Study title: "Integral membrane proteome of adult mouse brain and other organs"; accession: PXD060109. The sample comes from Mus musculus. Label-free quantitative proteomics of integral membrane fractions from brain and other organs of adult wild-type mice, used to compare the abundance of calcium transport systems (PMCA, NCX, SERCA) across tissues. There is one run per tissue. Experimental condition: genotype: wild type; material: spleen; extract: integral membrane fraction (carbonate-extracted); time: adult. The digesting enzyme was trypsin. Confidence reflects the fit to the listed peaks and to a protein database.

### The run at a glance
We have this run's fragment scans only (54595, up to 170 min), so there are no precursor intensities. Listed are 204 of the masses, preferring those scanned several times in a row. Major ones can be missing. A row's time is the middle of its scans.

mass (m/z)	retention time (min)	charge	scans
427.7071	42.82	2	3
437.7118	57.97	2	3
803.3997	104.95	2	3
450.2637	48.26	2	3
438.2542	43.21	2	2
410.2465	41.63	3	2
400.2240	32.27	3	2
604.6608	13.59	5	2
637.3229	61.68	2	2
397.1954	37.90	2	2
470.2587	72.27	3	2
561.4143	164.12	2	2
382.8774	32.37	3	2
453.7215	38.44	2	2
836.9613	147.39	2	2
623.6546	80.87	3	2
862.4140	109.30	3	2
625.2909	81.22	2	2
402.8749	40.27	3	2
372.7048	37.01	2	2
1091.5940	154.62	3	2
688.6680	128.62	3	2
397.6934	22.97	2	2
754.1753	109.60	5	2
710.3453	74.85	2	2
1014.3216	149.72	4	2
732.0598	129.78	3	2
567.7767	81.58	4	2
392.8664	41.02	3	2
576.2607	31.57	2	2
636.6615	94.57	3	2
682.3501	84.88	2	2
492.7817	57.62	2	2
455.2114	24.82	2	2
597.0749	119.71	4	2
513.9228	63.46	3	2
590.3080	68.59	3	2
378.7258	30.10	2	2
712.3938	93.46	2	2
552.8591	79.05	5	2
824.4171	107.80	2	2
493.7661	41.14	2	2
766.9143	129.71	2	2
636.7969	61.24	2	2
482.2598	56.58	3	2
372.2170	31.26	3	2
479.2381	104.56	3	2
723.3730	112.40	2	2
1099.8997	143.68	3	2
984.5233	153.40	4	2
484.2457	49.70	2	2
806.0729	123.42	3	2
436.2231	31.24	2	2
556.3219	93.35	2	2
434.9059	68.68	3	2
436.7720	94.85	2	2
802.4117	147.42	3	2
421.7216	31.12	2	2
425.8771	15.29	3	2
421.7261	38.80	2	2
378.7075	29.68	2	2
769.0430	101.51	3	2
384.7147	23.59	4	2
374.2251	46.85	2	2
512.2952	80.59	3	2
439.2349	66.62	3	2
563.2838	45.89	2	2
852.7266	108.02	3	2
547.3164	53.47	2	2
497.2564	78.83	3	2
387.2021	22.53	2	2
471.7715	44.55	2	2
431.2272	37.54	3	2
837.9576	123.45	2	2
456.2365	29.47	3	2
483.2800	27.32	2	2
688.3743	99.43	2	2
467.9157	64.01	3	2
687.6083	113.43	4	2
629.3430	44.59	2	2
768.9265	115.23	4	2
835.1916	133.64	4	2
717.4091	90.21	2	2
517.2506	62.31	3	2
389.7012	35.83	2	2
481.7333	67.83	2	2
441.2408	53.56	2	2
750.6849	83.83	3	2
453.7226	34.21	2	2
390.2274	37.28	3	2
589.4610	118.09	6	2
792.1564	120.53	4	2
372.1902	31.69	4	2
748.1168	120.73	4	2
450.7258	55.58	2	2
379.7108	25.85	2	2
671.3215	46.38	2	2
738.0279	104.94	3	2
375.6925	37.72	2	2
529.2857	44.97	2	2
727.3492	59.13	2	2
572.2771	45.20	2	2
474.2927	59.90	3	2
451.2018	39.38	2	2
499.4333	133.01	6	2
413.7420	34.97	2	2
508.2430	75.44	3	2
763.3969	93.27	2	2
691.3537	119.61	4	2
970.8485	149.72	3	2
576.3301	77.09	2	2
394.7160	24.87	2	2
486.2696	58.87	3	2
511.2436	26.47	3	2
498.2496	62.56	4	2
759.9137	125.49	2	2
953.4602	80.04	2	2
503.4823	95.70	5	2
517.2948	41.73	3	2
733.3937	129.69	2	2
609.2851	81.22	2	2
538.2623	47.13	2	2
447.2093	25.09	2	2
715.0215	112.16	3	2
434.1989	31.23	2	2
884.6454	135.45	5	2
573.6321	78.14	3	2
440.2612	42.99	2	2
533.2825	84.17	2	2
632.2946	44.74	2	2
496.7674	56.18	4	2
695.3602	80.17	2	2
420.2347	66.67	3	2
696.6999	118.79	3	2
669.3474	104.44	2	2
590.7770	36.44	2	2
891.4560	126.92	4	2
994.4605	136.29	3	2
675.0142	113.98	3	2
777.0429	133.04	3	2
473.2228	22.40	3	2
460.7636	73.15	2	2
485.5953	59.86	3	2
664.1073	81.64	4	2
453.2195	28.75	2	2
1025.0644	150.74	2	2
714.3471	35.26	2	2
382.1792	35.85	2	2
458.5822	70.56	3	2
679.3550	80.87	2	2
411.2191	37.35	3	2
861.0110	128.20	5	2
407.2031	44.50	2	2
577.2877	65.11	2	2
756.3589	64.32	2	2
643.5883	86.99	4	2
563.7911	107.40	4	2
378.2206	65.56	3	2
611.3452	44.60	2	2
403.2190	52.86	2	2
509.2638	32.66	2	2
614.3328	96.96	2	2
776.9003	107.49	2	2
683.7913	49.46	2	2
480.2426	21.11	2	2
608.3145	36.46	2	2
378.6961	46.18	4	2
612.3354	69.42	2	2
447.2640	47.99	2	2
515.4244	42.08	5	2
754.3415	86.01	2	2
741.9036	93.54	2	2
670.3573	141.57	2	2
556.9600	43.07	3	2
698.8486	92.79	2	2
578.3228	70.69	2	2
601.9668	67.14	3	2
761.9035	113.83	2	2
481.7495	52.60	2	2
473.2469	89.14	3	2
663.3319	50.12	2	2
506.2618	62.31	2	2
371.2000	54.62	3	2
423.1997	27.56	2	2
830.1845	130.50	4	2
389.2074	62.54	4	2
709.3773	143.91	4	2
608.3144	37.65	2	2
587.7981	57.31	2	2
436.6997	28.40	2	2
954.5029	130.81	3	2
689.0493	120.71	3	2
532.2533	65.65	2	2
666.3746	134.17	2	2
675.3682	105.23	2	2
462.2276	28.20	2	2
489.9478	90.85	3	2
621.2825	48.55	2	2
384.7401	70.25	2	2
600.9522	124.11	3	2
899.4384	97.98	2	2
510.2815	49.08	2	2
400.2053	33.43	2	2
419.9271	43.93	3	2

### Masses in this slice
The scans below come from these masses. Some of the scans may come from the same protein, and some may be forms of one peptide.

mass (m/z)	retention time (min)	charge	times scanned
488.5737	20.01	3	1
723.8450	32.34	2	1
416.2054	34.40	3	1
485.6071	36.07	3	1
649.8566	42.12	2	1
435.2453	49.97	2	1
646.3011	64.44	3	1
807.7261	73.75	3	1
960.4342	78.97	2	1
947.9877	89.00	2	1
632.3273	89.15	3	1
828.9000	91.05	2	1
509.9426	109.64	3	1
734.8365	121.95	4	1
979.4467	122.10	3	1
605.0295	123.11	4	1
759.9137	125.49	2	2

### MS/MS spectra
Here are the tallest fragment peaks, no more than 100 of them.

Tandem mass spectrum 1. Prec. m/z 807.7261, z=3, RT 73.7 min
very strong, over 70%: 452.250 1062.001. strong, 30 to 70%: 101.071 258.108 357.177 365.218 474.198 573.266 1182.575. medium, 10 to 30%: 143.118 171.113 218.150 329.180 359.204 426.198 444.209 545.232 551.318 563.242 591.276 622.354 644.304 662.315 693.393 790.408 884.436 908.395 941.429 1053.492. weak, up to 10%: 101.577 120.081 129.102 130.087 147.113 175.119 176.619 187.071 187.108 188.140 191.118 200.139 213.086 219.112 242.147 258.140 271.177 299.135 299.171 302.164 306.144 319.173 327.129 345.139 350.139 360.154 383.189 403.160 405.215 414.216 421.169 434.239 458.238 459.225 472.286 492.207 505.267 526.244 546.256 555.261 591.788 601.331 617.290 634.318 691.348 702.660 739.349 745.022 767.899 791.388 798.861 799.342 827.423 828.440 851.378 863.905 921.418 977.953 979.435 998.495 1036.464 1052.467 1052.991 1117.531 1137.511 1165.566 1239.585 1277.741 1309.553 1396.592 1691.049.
Explained peaks: y1+ at 175.12 | y3+ at 359.20 | y4+ at 472.29 | y5+ at 601.33 | y7+ at 827.42 | y7++ at 414.22 | y8+ at 884.44 | y9+ at 998.50 | y11+ at 1182.58 | y11++ at 591.79 | y16++ at 863.91 | y17++ at 921.42 | y18++ at 977.95 | y20++ at 1062.00 | b2+ at 171.11 | b3+ at 299.17 | b12+ at 1239.59 | y6-NH3++ at 357.18 | y7-H2O++ at 405.22 | y20-H2O++ at 1052.99 | y20-NH3++ at 1053.49 | y21-NH3++ at 1117.53 | a2+ at 143.12 | a3+ at 271.18 | internal-PSN at 299.14 | imm(Q) at 101.07
Rank 1: GLQPALDRSEGDPSNGPEELPSR (99%)
Protein: Raftlin (Rftn1, Q6A0D4)

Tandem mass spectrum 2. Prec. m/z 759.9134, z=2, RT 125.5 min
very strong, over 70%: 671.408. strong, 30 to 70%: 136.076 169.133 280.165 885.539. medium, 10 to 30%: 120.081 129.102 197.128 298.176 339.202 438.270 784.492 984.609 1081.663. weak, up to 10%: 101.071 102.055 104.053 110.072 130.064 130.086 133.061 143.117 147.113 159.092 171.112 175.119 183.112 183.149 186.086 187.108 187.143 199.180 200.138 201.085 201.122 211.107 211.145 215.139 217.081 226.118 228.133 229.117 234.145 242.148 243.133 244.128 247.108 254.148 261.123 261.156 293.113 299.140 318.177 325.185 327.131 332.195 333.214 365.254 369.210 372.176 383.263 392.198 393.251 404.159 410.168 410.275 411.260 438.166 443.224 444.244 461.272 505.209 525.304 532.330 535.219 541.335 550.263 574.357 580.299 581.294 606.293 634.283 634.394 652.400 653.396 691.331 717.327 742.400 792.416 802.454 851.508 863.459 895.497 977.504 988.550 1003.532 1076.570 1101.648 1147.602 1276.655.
Explained peaks: y1+ at 147.11 | y2+ at 234.15 | y3+ at 333.21 | y4+ at 461.27 | y5+ at 574.36 | y6+ at 671.41 | y7+ at 784.49 | y8+ at 885.54 | y9+ at 984.61 | y10+ at 1081.66 | y10++ at 541.34 | b3+ at 438.17 | b4+ at 535.22 | b5+ at 634.28 | y1-H2O+ at 129.10 | y1-NH3+ at 130.09 | y4-NH3+ at 444.24 | y6-H2O+ at 653.40 | y10-H2O++ at 532.33 | b6-H2O+ at 717.33 | a2+ at 247.11 | a3+ at 410.17 | a5+ at 606.29 | internal-PV-CO at 169.13 | internal-VT-H2O at 183.11 | internal-IP-CO at 183.15 | internal-VS at 187.11 | internal-TI-CO at 187.14 | internal-PV at 197.13 | internal-QV-CO at 200.14 | internal-VT at 201.12 | internal-IP at 211.15 | internal-TI at 215.14 | internal-QV at 228.13 | internal-LQ at 242.15 | internal-YP at 261.12 | internal-PVT-H2O at 280.17 | internal-PVT at 298.18 | internal-YY-CO at 299.14 | internal-YY at 327.13 | internal-PLQ at 339.20 | internal-PVTI at 411.26 | internal-PLQV at 438.27 | internal-PLQVS at 525.30 | imm(Q) at 101.07 | imm(Y) at 136.08
Rank 1: (-17.03)-QYYPVTIPLQVSK (99%)
Protein: Raftlin (Rftn1, Q6A0D4)
Likely also present: IEEAVNAFEELVR, 2+, precursor 759.89. Ions: y1+ at 175.12 | b2+ at 243.13 | b3+ at 372.18 | y7+ at 863.46 | y8+ at 977.50 | y9+ at 1076.57 | y11+ at 1276.66

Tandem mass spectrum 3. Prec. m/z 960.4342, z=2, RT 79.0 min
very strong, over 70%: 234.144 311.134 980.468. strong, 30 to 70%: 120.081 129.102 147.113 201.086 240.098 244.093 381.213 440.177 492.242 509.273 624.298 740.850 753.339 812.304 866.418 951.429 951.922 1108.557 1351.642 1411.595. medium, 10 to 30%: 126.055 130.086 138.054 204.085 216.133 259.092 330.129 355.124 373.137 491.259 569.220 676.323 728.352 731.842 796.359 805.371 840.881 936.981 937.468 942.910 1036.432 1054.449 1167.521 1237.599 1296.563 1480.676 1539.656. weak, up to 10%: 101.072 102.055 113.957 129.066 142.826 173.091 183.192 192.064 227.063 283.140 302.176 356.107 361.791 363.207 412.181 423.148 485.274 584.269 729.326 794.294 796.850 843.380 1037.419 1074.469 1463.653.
Explained peaks: y1+ at 147.11 | y2+ at 234.14 | y3+ at 381.21 | y4+ at 509.27 | y5+ at 624.30 | y6+ at 753.34 | y7+ at 866.42 | y8+ at 980.47 | y9+ at 1108.56 | y10+ at 1237.60 | y11+ at 1351.64 | y11++ at 676.32 | y12+ at 1480.68 | y12++ at 740.85 | y13++ at 805.37 | y14++ at 840.88 | b2+ at 240.10 | b3+ at 311.13 | b4+ at 440.18 | b5+ at 569.22 | b7+ at 812.30 | b9+ at 1054.45 | b10+ at 1167.52 | b10++ at 584.27 | b11+ at 1296.56 | b12+ at 1411.60 | b13+ at 1539.66 | y1-H2O+ at 129.10 | y1-NH3+ at 130.09 | y2-H2O+ at 216.13 | y3-H2O+ at 363.21 | y4-H2O+ at 491.26 | y4-NH3+ at 492.24 | y12-NH3+ at 1463.65 | y12-H2O++ at 731.84 | y13-H2O++ at 796.36 | y13-NH3++ at 796.85 | b4-NH3+ at 423.15 | b7-H2O+ at 794.29 | b9-H2O+ at 1036.43 | b9-NH3+ at 1037.42 | a3+ at 283.14 | a4+ at 412.18 | prec-H2O++ at 951.43 | prec-NH3++ at 951.92 | internal-AE-CO at 173.09 | internal-AE at 201.09 | internal-EN at 244.09 | internal-EE at 259.09 | internal-AEE at 330.13 | internal-EEN-H2O at 355.12 | internal-EEN at 373.14 | internal-EKNL at 485.27 | imm(Q) at 101.07 | imm(E) at 102.06 | imm(F) at 120.08
Rank 1: (-17.03)-QQAEENEKNLEDQFSK (99%)
Protein: Raftlin (Rftn1, Q6A0D4)

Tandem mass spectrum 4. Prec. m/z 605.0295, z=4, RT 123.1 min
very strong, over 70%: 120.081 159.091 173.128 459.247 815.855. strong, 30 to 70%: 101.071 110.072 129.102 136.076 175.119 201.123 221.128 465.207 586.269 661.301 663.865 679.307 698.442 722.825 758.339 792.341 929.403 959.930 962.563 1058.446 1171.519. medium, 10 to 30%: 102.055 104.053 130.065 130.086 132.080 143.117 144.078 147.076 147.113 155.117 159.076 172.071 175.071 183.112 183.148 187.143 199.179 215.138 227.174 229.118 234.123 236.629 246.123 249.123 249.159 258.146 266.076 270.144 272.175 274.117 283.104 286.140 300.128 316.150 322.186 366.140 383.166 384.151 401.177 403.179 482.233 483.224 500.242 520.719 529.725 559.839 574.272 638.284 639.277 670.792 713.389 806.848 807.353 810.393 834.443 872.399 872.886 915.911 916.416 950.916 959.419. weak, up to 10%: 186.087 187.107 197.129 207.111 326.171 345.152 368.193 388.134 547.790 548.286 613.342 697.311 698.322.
Explained peaks: y1+ at 175.12 | y2+ at 322.19 | y3+ at 459.25 | y4+ at 574.27 | y5+ at 661.30 | y6+ at 792.34 | y7+ at 929.40 | y7++ at 465.21 | y8+ at 1058.45 | y8++ at 529.73 | y9+ at 1171.52 | y9++ at 586.27 | y10++ at 679.31 | y11++ at 722.83 | y12++ at 758.34 | y13++ at 815.86 | y14++ at 872.40 | y15++ at 915.91 | y16++ at 959.42 | b2+ at 172.07 | b3+ at 300.13 | b4+ at 401.18 | b5+ at 500.24 | y8-H2O++ at 520.72 | y10-NH3++ at 670.79 | y13-H2O++ at 806.85 | y13-NH3++ at 807.35 | y16-NH3++ at 950.92 | b3-NH3+ at 283.10 | b4-H2O+ at 383.17 | b4-NH3+ at 384.15 | b5-H2O+ at 482.23 | b5-NH3+ at 483.22 | a2+ at 144.08 | internal-SS-CO at 147.08 | internal-AS at 159.08 | internal-TV-CO at 173.13 | internal-SS at 175.07 | internal-TV-H2O at 183.11 | internal-GQ at 186.09 | internal-VS at 187.11 | internal-TV at 201.12 | internal-LD at 229.12 | internal-SW-CO at 246.12 | internal-SW at 274.12 | internal-SLD at 316.15 | internal-ASW at 345.15 | internal-SSLD at 403.18 | imm(Q) at 101.07 | imm(E) at 102.06 | imm(M) at 104.05 | imm(H) at 110.07 | imm(F) at 120.08 | imm(W) at 159.09 | y15++ iso1 at 916.42
Rank 1: NGQTVSSLDASWLEHMSDHFR (99%)
Protein: Raftlin (Rftn1, Q6A0D4)

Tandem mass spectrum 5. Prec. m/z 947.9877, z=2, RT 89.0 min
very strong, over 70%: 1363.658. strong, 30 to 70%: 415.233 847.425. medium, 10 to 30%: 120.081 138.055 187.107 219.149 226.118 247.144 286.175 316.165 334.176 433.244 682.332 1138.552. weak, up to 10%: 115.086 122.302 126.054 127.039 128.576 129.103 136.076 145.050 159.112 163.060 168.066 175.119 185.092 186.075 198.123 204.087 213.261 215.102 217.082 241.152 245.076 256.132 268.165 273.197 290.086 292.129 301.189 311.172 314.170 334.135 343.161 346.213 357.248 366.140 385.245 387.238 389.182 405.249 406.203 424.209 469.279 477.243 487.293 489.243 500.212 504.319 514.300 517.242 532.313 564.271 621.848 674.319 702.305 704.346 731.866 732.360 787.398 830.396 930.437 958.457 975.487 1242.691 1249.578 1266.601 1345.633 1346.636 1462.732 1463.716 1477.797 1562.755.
Explained peaks: y1+ at 175.12 | y5+ at 477.24 | y6+ at 564.27 | y9+ at 847.43 | y10+ at 975.49 | y11+ at 1138.55 | y12+ at 1266.60 | y13+ at 1363.66 | y13++ at 682.33 | y14+ at 1462.73 | y14++ at 731.87 | b2+ at 247.14 | b3+ at 334.18 | b4+ at 433.24 | b5+ at 532.31 | y8-H2O+ at 732.36 | y9-NH3+ at 830.40 | y10-NH3+ at 958.46 | y12-NH3+ at 1249.58 | y13-NH3+ at 1346.64 | b3-H2O+ at 316.17 | b4-H2O+ at 415.23 | b5-H2O+ at 514.30 | a2+ at 219.15 | a4+ at 405.25 | a5+ at 504.32 | internal-VS-CO at 159.11 | internal-PS at 185.09 | internal-VS at 187.11 | internal-PQ-CO at 198.12 | internal-PQ at 226.12 | internal-VSV-H2O at 268.17 | internal-VSV at 286.18 | internal-QY at 292.13 | internal-VSVV at 385.25 | internal-PQY at 389.18 | internal-PQYQ at 517.24 | imm(F) at 120.08 | imm(Y) at 136.08
Rank 1: FVSVVPQYQPSVSSAGSR (98%)
Protein: Raftlin (Rftn1, Q6A0D4)

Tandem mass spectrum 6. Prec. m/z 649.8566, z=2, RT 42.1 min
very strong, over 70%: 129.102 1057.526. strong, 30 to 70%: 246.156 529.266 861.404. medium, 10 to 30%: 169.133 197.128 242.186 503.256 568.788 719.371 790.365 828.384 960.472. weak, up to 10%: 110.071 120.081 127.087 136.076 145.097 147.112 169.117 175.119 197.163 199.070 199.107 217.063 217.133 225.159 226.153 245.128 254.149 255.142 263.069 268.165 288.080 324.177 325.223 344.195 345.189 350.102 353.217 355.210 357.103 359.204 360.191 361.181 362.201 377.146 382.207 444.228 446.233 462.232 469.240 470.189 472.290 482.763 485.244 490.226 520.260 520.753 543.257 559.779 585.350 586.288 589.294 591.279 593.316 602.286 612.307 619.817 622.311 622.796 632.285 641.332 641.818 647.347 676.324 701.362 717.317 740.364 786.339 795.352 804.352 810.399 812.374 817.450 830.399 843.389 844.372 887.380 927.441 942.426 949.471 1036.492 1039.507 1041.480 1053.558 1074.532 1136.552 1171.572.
Explained peaks: y1+ at 175.12 | y2+ at 246.16 | y3+ at 361.18 | y4+ at 490.23 | y5+ at 589.29 | y6+ at 676.32 | y7+ at 790.37 | y8+ at 861.40 | y9+ at 960.47 | y10+ at 1057.53 | y10++ at 529.27 | y11++ at 593.32 | b2+ at 242.19 | b10+ at 1053.56 | y8-H2O+ at 843.39 | y8-NH3+ at 844.37 | y10-H2O+ at 1039.51 | y10-H2O++ at 520.26 | y10-NH3++ at 520.75 | b2-NH3+ at 225.16 | internal-PV-CO at 169.13 | internal-PV at 197.13 | internal-PVA at 268.17 | internal-KPV at 325.22 | internal-PVAN at 382.21 | internal-PVANS at 469.24
Rank 1: LKPVANSVEDAR (99%)
Protein: Raftlin (Rftn1, Q6A0D4)
Likely also present: KPFVPENSPER, 2+, precursor 650.34. Ions: b2+ at 226.15 | b4+ at 472.29 | y5+ at 602.29 | y7+ at 828.38 | y10+ at 1171.57

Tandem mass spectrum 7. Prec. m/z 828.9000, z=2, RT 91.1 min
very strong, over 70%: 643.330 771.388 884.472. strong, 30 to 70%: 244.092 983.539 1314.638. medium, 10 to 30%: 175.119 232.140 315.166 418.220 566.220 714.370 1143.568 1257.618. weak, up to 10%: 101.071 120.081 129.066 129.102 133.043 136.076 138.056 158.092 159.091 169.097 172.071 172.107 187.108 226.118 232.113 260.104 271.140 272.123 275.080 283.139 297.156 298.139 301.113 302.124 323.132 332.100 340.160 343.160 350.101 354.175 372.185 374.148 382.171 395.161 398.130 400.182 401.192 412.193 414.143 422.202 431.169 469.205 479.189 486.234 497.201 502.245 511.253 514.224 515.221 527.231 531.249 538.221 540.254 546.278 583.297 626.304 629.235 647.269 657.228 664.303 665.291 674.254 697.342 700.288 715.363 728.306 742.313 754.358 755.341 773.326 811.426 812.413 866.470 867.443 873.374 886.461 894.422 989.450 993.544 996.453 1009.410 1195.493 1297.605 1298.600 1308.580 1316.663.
Explained peaks: y1+ at 175.12 | y2+ at 232.14 | y3+ at 418.22 | y4+ at 546.28 | y5+ at 643.33 | y6+ at 714.37 | y7+ at 771.39 | y8+ at 884.47 | y9+ at 983.54 | y10+ at 1143.57 | y11+ at 1257.62 | y12+ at 1314.64 | b2+ at 129.07 | b3+ at 244.09 | b4+ at 343.16 | b5+ at 400.18 | b6+ at 514.22 | b7+ at 674.25 | b8+ at 773.33 | y1-NH3+ at 158.09 | y3-NH3+ at 401.19 | y5-NH3+ at 626.30 | y6-NH3+ at 697.34 | y7-NH3+ at 754.36 | y8-NH3+ at 867.44 | y12-NH3+ at 1297.61 | b5-H2O+ at 382.17 | b6-NH3+ at 497.20 | b7-NH3+ at 657.23 | b11-H2O+ at 996.45 | a2+ at 101.07 | a4+ at 315.17 | a5+ at 372.19 | internal-AP at 169.10 | internal-GN at 172.07 | internal-PQ at 226.12 | internal-C(+57.02)V-CO at 232.11 | internal-C(+57.02)V at 260.10 | internal-VGN at 271.14 | internal-GDV at 272.12 | internal-NC(+57.02) at 275.08 | internal-APQ at 297.16 | internal-GNC(+57.02) at 332.10 | internal-GAPQ at 354.18 | internal-NC(+57.02)V at 374.15 | internal-VGNC(+57.02) at 431.17 | imm(C(cam)) at 133.04 | imm(W) at 159.09 | y12-NH3+ iso1 at 1298.60
Rank 1: AGDVGNC(+57.02)VLGAPQWGR (99%)
Protein: Raftlin (Rftn1, Q6A0D4)

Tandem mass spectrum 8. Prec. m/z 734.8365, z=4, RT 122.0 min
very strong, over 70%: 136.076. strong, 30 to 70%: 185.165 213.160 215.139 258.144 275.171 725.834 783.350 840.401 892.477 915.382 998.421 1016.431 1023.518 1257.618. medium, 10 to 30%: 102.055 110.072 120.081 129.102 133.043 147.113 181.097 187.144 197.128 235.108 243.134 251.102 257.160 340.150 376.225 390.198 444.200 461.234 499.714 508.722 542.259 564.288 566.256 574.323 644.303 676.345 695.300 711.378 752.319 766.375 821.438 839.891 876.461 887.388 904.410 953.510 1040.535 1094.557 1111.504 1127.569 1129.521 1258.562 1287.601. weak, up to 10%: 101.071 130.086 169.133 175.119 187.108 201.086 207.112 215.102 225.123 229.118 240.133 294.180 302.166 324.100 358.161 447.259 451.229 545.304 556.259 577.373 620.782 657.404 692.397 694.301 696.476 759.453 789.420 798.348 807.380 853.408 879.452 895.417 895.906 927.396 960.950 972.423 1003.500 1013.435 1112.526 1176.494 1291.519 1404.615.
Explained peaks: y1+ at 147.11 | y2+ at 275.17 | y3+ at 390.20 | y4+ at 461.23 | y5+ at 574.32 | y6+ at 711.38 | y8+ at 953.51 | y9+ at 1040.54 | y10+ at 1127.57 | y10++ at 564.29 | y11+ at 1287.60 | y11++ at 644.30 | y12++ at 725.83 | y13++ at 783.35 | y14++ at 839.89 | y15++ at 904.41 | y16++ at 960.95 | b2+ at 201.09 | b4+ at 451.23 | b5+ at 566.26 | b6+ at 695.30 | b7+ at 752.32 | b8+ at 915.38 | b9+ at 1016.43 | b9++ at 508.72 | b10+ at 1129.52 | b11+ at 1258.56 | y1-H2O+ at 129.10 | y1-NH3+ at 130.09 | y2-H2O+ at 257.16 | y2-NH3+ at 258.14 | y9-NH3+ at 1023.52 | y15-NH3++ at 895.91 | y19-H2O++ at 1112.53 | b9-H2O+ at 998.42 | b9-H2O++ at 499.71 | b10-H2O+ at 1111.50 | b10-H2O++ at 556.26 | b11-H2O++ at 620.78 | a8+ at 887.39 | internal-TL-CO at 187.14 | internal-TL-H2O at 197.13 | internal-TL at 215.14 | internal-EL-H2O at 225.12 | internal-LD at 229.12 | internal-EL at 243.13 | internal-YC(+57.02) at 324.10 | internal-ELD-H2O at 340.15 | internal-ELD at 358.16 | imm(Q) at 101.07 | imm(E) at 102.06 | imm(H) at 110.07 | imm(C(cam)) at 133.04 | imm(Y) at 136.08
Rank 1: AELHDEGYTLELDYC(+57.02)SSLEHLADQK (99%)
Protein: Raftlin (Rftn1, Q6A0D4)
Likely also present: VIYAMAEDGLLFK, 2+, precursor 735.39. Ions: b2+ at 213.16 | y2+ at 294.18 | b3+ at 376.23 | b4+ at 447.26 | y5+ at 577.37 | y6+ at 692.40 | y7+ at 821.44 | y8+ at 892.48 | y10+ at 1094.56 | y11+ at 1257.62

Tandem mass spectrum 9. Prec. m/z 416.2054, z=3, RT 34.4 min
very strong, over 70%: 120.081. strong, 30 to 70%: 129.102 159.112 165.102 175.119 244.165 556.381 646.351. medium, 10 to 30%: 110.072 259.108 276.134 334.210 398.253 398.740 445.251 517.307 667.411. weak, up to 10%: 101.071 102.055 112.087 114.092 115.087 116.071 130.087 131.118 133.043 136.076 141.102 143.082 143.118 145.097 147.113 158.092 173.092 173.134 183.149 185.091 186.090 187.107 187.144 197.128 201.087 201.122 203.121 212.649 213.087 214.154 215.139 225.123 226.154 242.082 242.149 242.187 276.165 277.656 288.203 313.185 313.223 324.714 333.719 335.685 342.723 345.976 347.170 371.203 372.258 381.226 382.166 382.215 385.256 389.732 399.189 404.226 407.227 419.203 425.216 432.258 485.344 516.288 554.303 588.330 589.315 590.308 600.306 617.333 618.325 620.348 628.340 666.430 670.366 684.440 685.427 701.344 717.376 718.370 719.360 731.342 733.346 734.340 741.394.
Explained peaks: y1+ at 175.12 | y4+ at 445.25 | y5+ at 516.29 | y6+ at 617.33 | b2+ at 143.08 | y1-NH3+ at 158.09 | y3-NH3+ at 371.20 | y6-NH3+ at 600.31 | y7-H2O+ at 670.37 | y7-H2O++ at 335.69 | y8-H2O+ at 741.39 | a2+ at 115.09 | imm(E) at 102.06 | imm(R-NH3) at 112.09
Rank 1: AAETDAATAGVNR (90%)
Protein: Raftlin (Rftn1, Q6A0D4)

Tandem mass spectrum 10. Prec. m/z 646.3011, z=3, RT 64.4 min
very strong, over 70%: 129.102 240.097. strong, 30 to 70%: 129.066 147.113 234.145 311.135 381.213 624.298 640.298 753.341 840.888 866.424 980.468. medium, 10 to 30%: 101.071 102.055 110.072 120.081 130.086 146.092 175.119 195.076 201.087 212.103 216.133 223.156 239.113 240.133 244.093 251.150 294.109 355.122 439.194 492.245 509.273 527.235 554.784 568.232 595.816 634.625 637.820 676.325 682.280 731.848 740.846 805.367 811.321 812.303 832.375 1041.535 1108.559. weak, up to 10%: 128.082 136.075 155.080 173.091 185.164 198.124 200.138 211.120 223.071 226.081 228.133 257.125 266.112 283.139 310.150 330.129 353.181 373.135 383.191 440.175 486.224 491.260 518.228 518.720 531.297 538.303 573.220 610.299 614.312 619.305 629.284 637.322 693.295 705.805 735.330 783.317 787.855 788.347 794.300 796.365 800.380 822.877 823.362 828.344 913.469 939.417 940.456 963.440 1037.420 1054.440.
Compared with scan 3, the neutral mass is about 17.03 Da heavier. Recurring here: that scan's y6+, y7+, y8+, y9+, y11++, y12++, y13++ and y14++. Shifted by that mass: that scan's b2+ to 257.13.
Explained peaks: y1+ at 147.11 | y2+ at 234.15 | y3+ at 381.21 | y4+ at 509.27 | y5+ at 624.30 | y6+ at 753.34 | y7+ at 866.42 | y8+ at 980.47 | y9+ at 1108.56 | y9++ at 554.78 | y10++ at 619.31 | y11++ at 676.33 | y12++ at 740.85 | y13++ at 805.37 | y14++ at 840.89 | b2+ at 257.13 | y1-H2O+ at 129.10 | y1-NH3+ at 130.09 | y2-H2O+ at 216.13 | y4-H2O+ at 491.26 | y4-NH3+ at 492.25 | y6-H2O+ at 735.33 | y8-NH3+ at 963.44 | y10-H2O++ at 610.30 | y12-H2O++ at 731.85 | y13-H2O++ at 796.37 | y14-NH3++ at 832.38 | b2-H2O+ at 239.11 | b2-NH3+ at 240.10 | b3-H2O+ at 310.15 | b3-NH3+ at 311.14 | b4-H2O+ at 439.19 | b4-NH3+ at 440.18 | b5-H2O+ at 568.23 | b6-H2O+ at 682.28 | b7-H2O+ at 811.32 | b7-NH3+ at 812.30 | b8-H2O+ at 939.42 | b9-NH3+ at 1054.44 | b9-H2O++ at 527.24 | b12-H2O++ at 705.81 | a1+ at 101.07 | prec-H2O+++ at 640.30 | internal-AE-CO at 173.09 | internal-NL-CO at 200.14 | internal-AE at 201.09 | internal-EN-H2O at 226.08 | internal-NL at 228.13 | internal-EN at 244.09 | internal-AEE at 330.13 | internal-EEN-H2O at 355.12 | internal-EEN at 373.14 | imm(E) at 102.06 | imm(F) at 120.08
Rank 1: QQAEENEKNLEDQFSK (99%)
Protein: Raftlin (Rftn1, Q6A0D4)

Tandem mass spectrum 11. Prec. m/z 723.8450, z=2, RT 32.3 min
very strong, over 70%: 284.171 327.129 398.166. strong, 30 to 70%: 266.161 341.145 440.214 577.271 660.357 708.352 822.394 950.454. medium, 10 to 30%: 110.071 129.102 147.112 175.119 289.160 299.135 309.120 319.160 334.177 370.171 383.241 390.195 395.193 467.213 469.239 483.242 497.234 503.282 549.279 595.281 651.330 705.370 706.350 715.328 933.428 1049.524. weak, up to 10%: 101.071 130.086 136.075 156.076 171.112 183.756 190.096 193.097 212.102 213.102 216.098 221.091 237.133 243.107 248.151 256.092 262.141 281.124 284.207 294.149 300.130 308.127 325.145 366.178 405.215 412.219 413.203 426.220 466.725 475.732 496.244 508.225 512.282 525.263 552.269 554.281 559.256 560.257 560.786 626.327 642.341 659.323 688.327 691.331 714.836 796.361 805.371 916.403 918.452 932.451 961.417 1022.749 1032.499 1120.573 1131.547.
Explained peaks: y1+ at 175.12 | y2+ at 289.16 | y3+ at 426.22 | y4+ at 483.24 | y5+ at 554.28 | y6+ at 651.33 | y7+ at 708.35 | y8+ at 822.39 | y9+ at 950.45 | y9++ at 475.73 | y10+ at 1049.52 | y10++ at 525.26 | y11++ at 560.79 | b3+ at 256.09 | b4+ at 327.13 | b5+ at 398.17 | b6+ at 497.23 | b9+ at 796.36 | y7-NH3+ at 691.33 | y8-NH3+ at 805.37 | y9-NH3+ at 933.43 | y9-NH3++ at 467.21 | y10-NH3+ at 1032.50 | y11-NH3++ at 552.27 | y14-H2O++ at 659.32 | b4-H2O+ at 309.12 | a4+ at 299.14 | a5+ at 370.17 | a6+ at 469.24 | prec-H2O++ at 714.84 | prec-NH3++ at 715.33 | internal-AV at 171.11 | internal-GSA at 216.10 | internal-QN at 243.11 | internal-QNG at 300.13 | imm(Q) at 101.07 | imm(H) at 110.07
Rank 1: (-17.03)-QGSAAVQNGPAGHNR (99%)
Protein: Raftlin (Rftn1, Q6A0D4)

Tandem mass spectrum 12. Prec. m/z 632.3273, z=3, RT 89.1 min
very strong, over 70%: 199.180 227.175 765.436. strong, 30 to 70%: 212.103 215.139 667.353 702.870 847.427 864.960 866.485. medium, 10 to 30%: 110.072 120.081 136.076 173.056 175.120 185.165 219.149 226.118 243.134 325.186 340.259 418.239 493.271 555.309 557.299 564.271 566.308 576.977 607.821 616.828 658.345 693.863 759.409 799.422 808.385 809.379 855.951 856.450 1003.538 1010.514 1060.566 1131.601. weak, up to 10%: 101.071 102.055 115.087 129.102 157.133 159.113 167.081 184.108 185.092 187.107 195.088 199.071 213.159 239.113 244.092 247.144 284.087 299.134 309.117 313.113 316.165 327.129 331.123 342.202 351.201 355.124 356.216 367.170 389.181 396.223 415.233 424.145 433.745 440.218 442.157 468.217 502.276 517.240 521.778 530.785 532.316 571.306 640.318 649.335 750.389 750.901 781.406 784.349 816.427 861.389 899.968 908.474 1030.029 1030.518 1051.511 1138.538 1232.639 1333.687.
Same neutral mass as scan 5, at another charge and at about the same time. Shared peaks include that scan's b2+, b5+, y1+, y6+, y9+ and y11+.
Explained peaks: y1+ at 175.12 | y6+ at 564.27 | y8+ at 750.39 | y9+ at 847.43 | y11+ at 1138.54 | y15++ at 781.41 | b2+ at 247.14 | b5+ at 532.32 | b11+ at 1232.64 | b3-H2O+ at 316.17 | b4-H2O+ at 415.23 | b9-H2O+ at 1030.52 | a2+ at 219.15 | imm(Q) at 101.07 | imm(F) at 120.08 | imm(Y) at 136.08
Rank 1: FVSVVPQYQPSVSSAGSR (99%)
Protein: Raftlin (Rftn1, Q6A0D4)

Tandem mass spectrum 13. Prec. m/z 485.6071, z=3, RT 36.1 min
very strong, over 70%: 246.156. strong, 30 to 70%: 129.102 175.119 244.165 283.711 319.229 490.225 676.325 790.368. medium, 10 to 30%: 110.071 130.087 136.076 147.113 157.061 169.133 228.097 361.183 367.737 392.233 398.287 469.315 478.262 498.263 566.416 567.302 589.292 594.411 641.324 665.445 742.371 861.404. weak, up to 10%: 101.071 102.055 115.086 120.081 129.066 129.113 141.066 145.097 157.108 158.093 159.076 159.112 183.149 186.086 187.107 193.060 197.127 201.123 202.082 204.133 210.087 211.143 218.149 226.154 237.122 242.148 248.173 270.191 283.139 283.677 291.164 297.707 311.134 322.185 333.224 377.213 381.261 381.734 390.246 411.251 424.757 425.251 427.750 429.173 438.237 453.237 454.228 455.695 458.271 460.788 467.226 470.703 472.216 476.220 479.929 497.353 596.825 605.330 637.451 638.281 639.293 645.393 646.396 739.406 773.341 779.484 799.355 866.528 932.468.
Relative to scan 6, the neutral mass is about 156.10 Da heavier. Shared peaks include scan 6's y1+, y2+, y3+, y4+, y5+, y6+, y7+ and y8+. Shifted by that mass: scan 6's b2+ to 398.29 (b3+ here).
Explained peaks: y1+ at 175.12 | y2+ at 246.16 | y3+ at 361.18 | y4+ at 490.23 | y5+ at 589.29 | y6+ at 676.33 | y7+ at 790.37 | y8+ at 861.40 | b2+ at 270.19 | b3+ at 398.29 | b4++ at 248.17 | b5+ at 594.41 | b5++ at 297.71 | b6+ at 665.45 | b6++ at 333.22 | b7+ at 779.48 | b7++ at 390.25 | b8+ at 866.53 | b11++ at 605.33 | y1-H2O+ at 157.11 | y1-NH3+ at 158.09 | y4-H2O+ at 472.22 | y7-NH3+ at 773.34 | b3-NH3+ at 381.26 | b7-NH3++ at 381.73 | b8-H2O++ at 424.76 | b8-NH3++ at 425.25 | b11-NH3++ at 596.83 | a1+ at 129.11 | a5+ at 566.42 | a6+ at 637.45 | prec-NH3+++ at 479.93 | imm(E) at 102.06
Rank 1: RLKPVANSVEDAR (99%)
Protein: Raftlin (Rftn1, Q6A0D4)

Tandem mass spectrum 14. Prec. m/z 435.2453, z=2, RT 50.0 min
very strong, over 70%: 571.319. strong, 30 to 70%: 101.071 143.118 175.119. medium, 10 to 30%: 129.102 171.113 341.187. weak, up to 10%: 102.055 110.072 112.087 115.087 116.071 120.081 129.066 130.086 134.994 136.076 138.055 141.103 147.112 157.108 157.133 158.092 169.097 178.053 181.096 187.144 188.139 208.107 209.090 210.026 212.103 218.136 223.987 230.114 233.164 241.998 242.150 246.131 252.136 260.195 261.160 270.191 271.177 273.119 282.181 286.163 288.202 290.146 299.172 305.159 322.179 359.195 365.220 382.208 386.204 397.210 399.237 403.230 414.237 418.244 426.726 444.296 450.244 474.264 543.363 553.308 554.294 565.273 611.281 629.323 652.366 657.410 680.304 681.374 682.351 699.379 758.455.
Relative to scan 1, the neutral mass is about 1551.68 Da lighter. Shared peaks include that scan's b2+, b3+ and y1+. Moved by the same mass, divided by the ion's charge: scan 1's y20++ to 286.16 (y5++ here).
Explained peaks: y1+ at 175.12 | y2+ at 290.15 | y3+ at 403.23 | y4+ at 474.26 | y5+ at 571.32 | y5++ at 286.16 | y6+ at 699.38 | b2+ at 171.11 | b3+ at 299.17 | y1-H2O+ at 157.11 | y1-NH3+ at 158.09 | y2-NH3+ at 273.12 | y3-NH3+ at 386.20 | y5-H2O+ at 553.31 | y5-NH3+ at 554.29 | y6-H2O+ at 681.37 | y6-NH3+ at 682.35 | y6-H2O++ at 341.19 | a2+ at 143.12 | a3+ at 271.18 | internal-PA-CO at 141.10 | internal-PA at 169.10 | internal-LQ at 242.15 | internal-PAL at 282.18 | internal-PALD at 397.21 | imm(Q) at 101.07 | imm(R-NH3) at 112.09
Rank 1: GLQPALDR (99%)
Protein: Raftlin (Rftn1, Q6A0D4)

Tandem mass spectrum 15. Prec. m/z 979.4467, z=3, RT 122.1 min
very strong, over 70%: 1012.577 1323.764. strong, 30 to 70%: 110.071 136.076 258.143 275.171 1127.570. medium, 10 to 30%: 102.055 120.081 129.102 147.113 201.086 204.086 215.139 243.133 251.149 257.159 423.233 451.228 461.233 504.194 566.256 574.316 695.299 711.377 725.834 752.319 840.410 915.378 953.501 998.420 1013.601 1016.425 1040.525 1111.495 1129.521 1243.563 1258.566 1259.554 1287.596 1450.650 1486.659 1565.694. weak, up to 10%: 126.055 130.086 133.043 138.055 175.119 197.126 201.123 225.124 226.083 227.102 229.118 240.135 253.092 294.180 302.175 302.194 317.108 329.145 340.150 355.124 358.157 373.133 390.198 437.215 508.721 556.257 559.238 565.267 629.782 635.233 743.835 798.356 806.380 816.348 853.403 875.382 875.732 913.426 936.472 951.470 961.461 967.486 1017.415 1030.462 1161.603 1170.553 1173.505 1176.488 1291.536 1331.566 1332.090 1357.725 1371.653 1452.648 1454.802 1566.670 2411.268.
The same neutral mass as scan 8, in a different charge state and at about the same time. The peaks in common include scan 8's y4+, y5+, y6+, y8+, y9+, y10+, y11+ and y12++.
Explained peaks: y1+ at 147.11 | y2+ at 275.17 | y3+ at 390.20 | y4+ at 461.23 | y5+ at 574.32 | y6+ at 711.38 | y7+ at 840.41 | y8+ at 953.50 | y9+ at 1040.53 | y10+ at 1127.57 | y11+ at 1287.60 | y12+ at 1450.65 | y12++ at 725.83 | y13+ at 1565.69 | y21++ at 1243.56 | b2+ at 201.09 | b4+ at 451.23 | b5+ at 566.26 | b6+ at 695.30 | b7+ at 752.32 | b8+ at 915.38 | b9+ at 1016.43 | b9++ at 508.72 | b10+ at 1129.52 | b10++ at 565.27 | b11+ at 1258.57 | b11++ at 629.78 | b12+ at 1371.65 | b13+ at 1486.66 | b13++ at 743.84 | b23++ at 1331.57 | y1-H2O+ at 129.10 | y1-NH3+ at 130.09 | y2-H2O+ at 257.16 | y2-NH3+ at 258.14 | y8-NH3+ at 936.47 | b9-H2O+ at 998.42 | b10-H2O+ at 1111.50 | b10-H2O++ at 556.26 | a4+ at 423.23 | internal-TL-H2O at 197.13 | internal-SL at 201.12 | internal-TL at 215.14 | internal-EL-H2O at 225.12 | internal-LD at 229.12 | internal-EL at 243.13 | internal-LH at 251.15 | internal-HD at 253.09 | internal-ELD-H2O at 340.15 | internal-ELD at 358.16 | internal-HLAD at 437.22 | imm(E) at 102.06 | imm(H) at 110.07 | imm(C(cam)) at 133.04 | imm(Y) at 136.08
Rank 1: AELHDEGYTLELDYC(+57.02)SSLEHLADQK (99%)
Protein: Raftlin (Rftn1, Q6A0D4)

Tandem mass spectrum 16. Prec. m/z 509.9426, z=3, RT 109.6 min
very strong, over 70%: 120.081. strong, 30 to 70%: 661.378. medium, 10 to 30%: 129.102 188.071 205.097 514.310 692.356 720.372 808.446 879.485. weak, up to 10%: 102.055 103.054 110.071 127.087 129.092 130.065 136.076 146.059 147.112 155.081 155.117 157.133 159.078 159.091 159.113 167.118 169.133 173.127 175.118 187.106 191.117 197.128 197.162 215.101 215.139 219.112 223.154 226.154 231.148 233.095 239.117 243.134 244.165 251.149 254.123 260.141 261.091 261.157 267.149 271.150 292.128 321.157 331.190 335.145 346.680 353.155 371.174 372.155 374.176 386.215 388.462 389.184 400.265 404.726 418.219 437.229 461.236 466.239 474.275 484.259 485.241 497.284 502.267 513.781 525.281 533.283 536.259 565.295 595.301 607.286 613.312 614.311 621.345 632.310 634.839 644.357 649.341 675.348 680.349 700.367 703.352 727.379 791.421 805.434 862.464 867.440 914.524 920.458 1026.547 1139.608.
Explained peaks: y1+ at 147.11 | y2+ at 244.17 | y3+ at 400.27 | y4+ at 514.31 | y5+ at 661.38 | y5++ at 331.19 | y6+ at 808.45 | y6++ at 404.73 | y7+ at 879.49 | y8+ at 1026.55 | y8++ at 513.78 | y10++ at 634.84 | y11++ at 700.37 | b2+ at 260.14 | b3+ at 389.18 | b4+ at 502.27 | b5+ at 649.34 | b6+ at 720.37 | b7+ at 867.44 | y1-H2O+ at 129.10 | y2-H2O+ at 226.15 | y4-NH3+ at 497.28 | y5-NH3+ at 644.36 | y6-NH3+ at 791.42 | y7-NH3+ at 862.46 | b3-H2O+ at 371.17 | b3-NH3+ at 372.16 | b4-H2O+ at 484.26 | b4-NH3+ at 485.24 | b5-NH3+ at 632.31 | b6-NH3+ at 703.35 | a4+ at 474.28 | a5+ at 621.35 | internal-FA-CO at 191.12 | internal-EI-CO at 215.14 | internal-FA at 219.11 | internal-ME-CO at 233.10 | internal-EI at 243.13 | internal-ME at 261.09 | internal-IF at 261.16 | internal-NR at 271.15 | internal-MEI at 374.18 | internal-FNR at 418.22 | internal-EIFA at 461.24 | imm(E) at 102.06 | imm(F) at 120.08
Rank 1: KMEIFAFFNRPK (99%)
Protein: Raftlin (Rftn1, Q6A0D4)

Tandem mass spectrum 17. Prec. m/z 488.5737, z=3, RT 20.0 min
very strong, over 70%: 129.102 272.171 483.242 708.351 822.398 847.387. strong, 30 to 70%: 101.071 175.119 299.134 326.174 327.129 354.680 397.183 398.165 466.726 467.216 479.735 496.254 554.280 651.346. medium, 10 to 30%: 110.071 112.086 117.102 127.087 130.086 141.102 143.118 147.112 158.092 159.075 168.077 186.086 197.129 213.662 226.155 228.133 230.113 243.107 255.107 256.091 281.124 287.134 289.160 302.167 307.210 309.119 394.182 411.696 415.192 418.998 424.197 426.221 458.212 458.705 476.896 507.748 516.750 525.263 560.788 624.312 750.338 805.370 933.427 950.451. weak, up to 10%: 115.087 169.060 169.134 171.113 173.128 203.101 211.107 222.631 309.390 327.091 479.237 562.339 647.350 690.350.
Compared with scan 11, this peptide measures about 17.02 Da heavier. Shared peaks include scan 11's y3+, y4+, y5+, y7+, y8+, y9+, y10++ and y11++. Moved by the same mass: that scan's b5+ to 415.19.
Explained peaks: y1+ at 175.12 | y2+ at 289.16 | y3+ at 426.22 | y4+ at 483.24 | y5+ at 554.28 | y6++ at 326.17 | y7+ at 708.35 | y7++ at 354.68 | y8+ at 822.40 | y8++ at 411.70 | y9+ at 950.45 | y10++ at 525.26 | y11++ at 560.79 | b2+ at 186.09 | b5+ at 415.19 | y8-NH3+ at 805.37 | y9-NH3+ at 933.43 | y9-NH3++ at 467.22 | y10-NH3++ at 516.75 | b2-H2O+ at 168.08 | b2-NH3+ at 169.06 | b3-H2O+ at 255.11 | b3-NH3+ at 256.09 | b4-NH3+ at 327.13 | b5-H2O+ at 397.18 | b5-NH3+ at 398.17 | b6-H2O+ at 496.25 | b7-H2O+ at 624.31 | a1+ at 101.07 | a2+ at 158.09 | internal-AV-CO at 143.12 | internal-SA at 159.08 | internal-AV at 171.11 | internal-VQ at 228.13 | internal-SAA at 230.11 | internal-QN at 243.11 | internal-GSAA at 287.13 | imm(H) at 110.07 | imm(R-NH3) at 112.09
Rank 1: QGSAAVQNGPAGHNR (99%)
Protein: Raftlin (Rftn1, Q6A0D4)

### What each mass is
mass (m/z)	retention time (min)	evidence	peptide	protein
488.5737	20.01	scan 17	QGSAAVQNGPAGHNR	Rftn1
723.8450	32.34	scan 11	(-17.03)-QGSAAVQNGPAGHNR	Rftn1
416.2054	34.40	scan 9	AAETDAATAGVNR	Rftn1
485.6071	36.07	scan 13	RLKPVANSVEDAR	Rftn1
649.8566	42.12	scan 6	LKPVANSVEDAR	Rftn1
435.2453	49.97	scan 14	GLQPALDR	Rftn1
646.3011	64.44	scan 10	QQAEENEKNLEDQFSK	Rftn1
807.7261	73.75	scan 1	GLQPALDRSEGDPSNGPEELPSR	Rftn1
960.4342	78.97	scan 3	(-17.03)-QQAEENEKNLEDQFSK	Rftn1
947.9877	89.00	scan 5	FVSVVPQYQPSVSSAGSR	Rftn1
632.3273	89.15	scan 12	FVSVVPQYQPSVSSAGSR	Rftn1
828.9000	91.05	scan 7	AGDVGNC(+57.02)VLGAPQWGR	Rftn1
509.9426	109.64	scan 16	KMEIFAFFNRPK	Rftn1
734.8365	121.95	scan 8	AELHDEGYTLELDYC(+57.02)SSLEHLADQK	Rftn1
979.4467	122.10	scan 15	AELHDEGYTLELDYC(+57.02)SSLEHLADQK	Rftn1
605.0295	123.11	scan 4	NGQTVSSLDASWLEHMSDHFR	Rftn1
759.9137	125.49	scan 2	(-17.03)-QYYPVTIPLQVSK	Rftn1

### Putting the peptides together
- Scans 1, 2, 3, 4, 5, 6, 7, 8, 9, 10, 11, 12, 13, 14, 15, 16 and 17: 13 peptides of Raftlin (Rftn1, Q6A0D4). These scans cover residues 115-139, 158-188, 207-219, 255-289, 296-329, 474-505 and 514-528 of its 554 residues.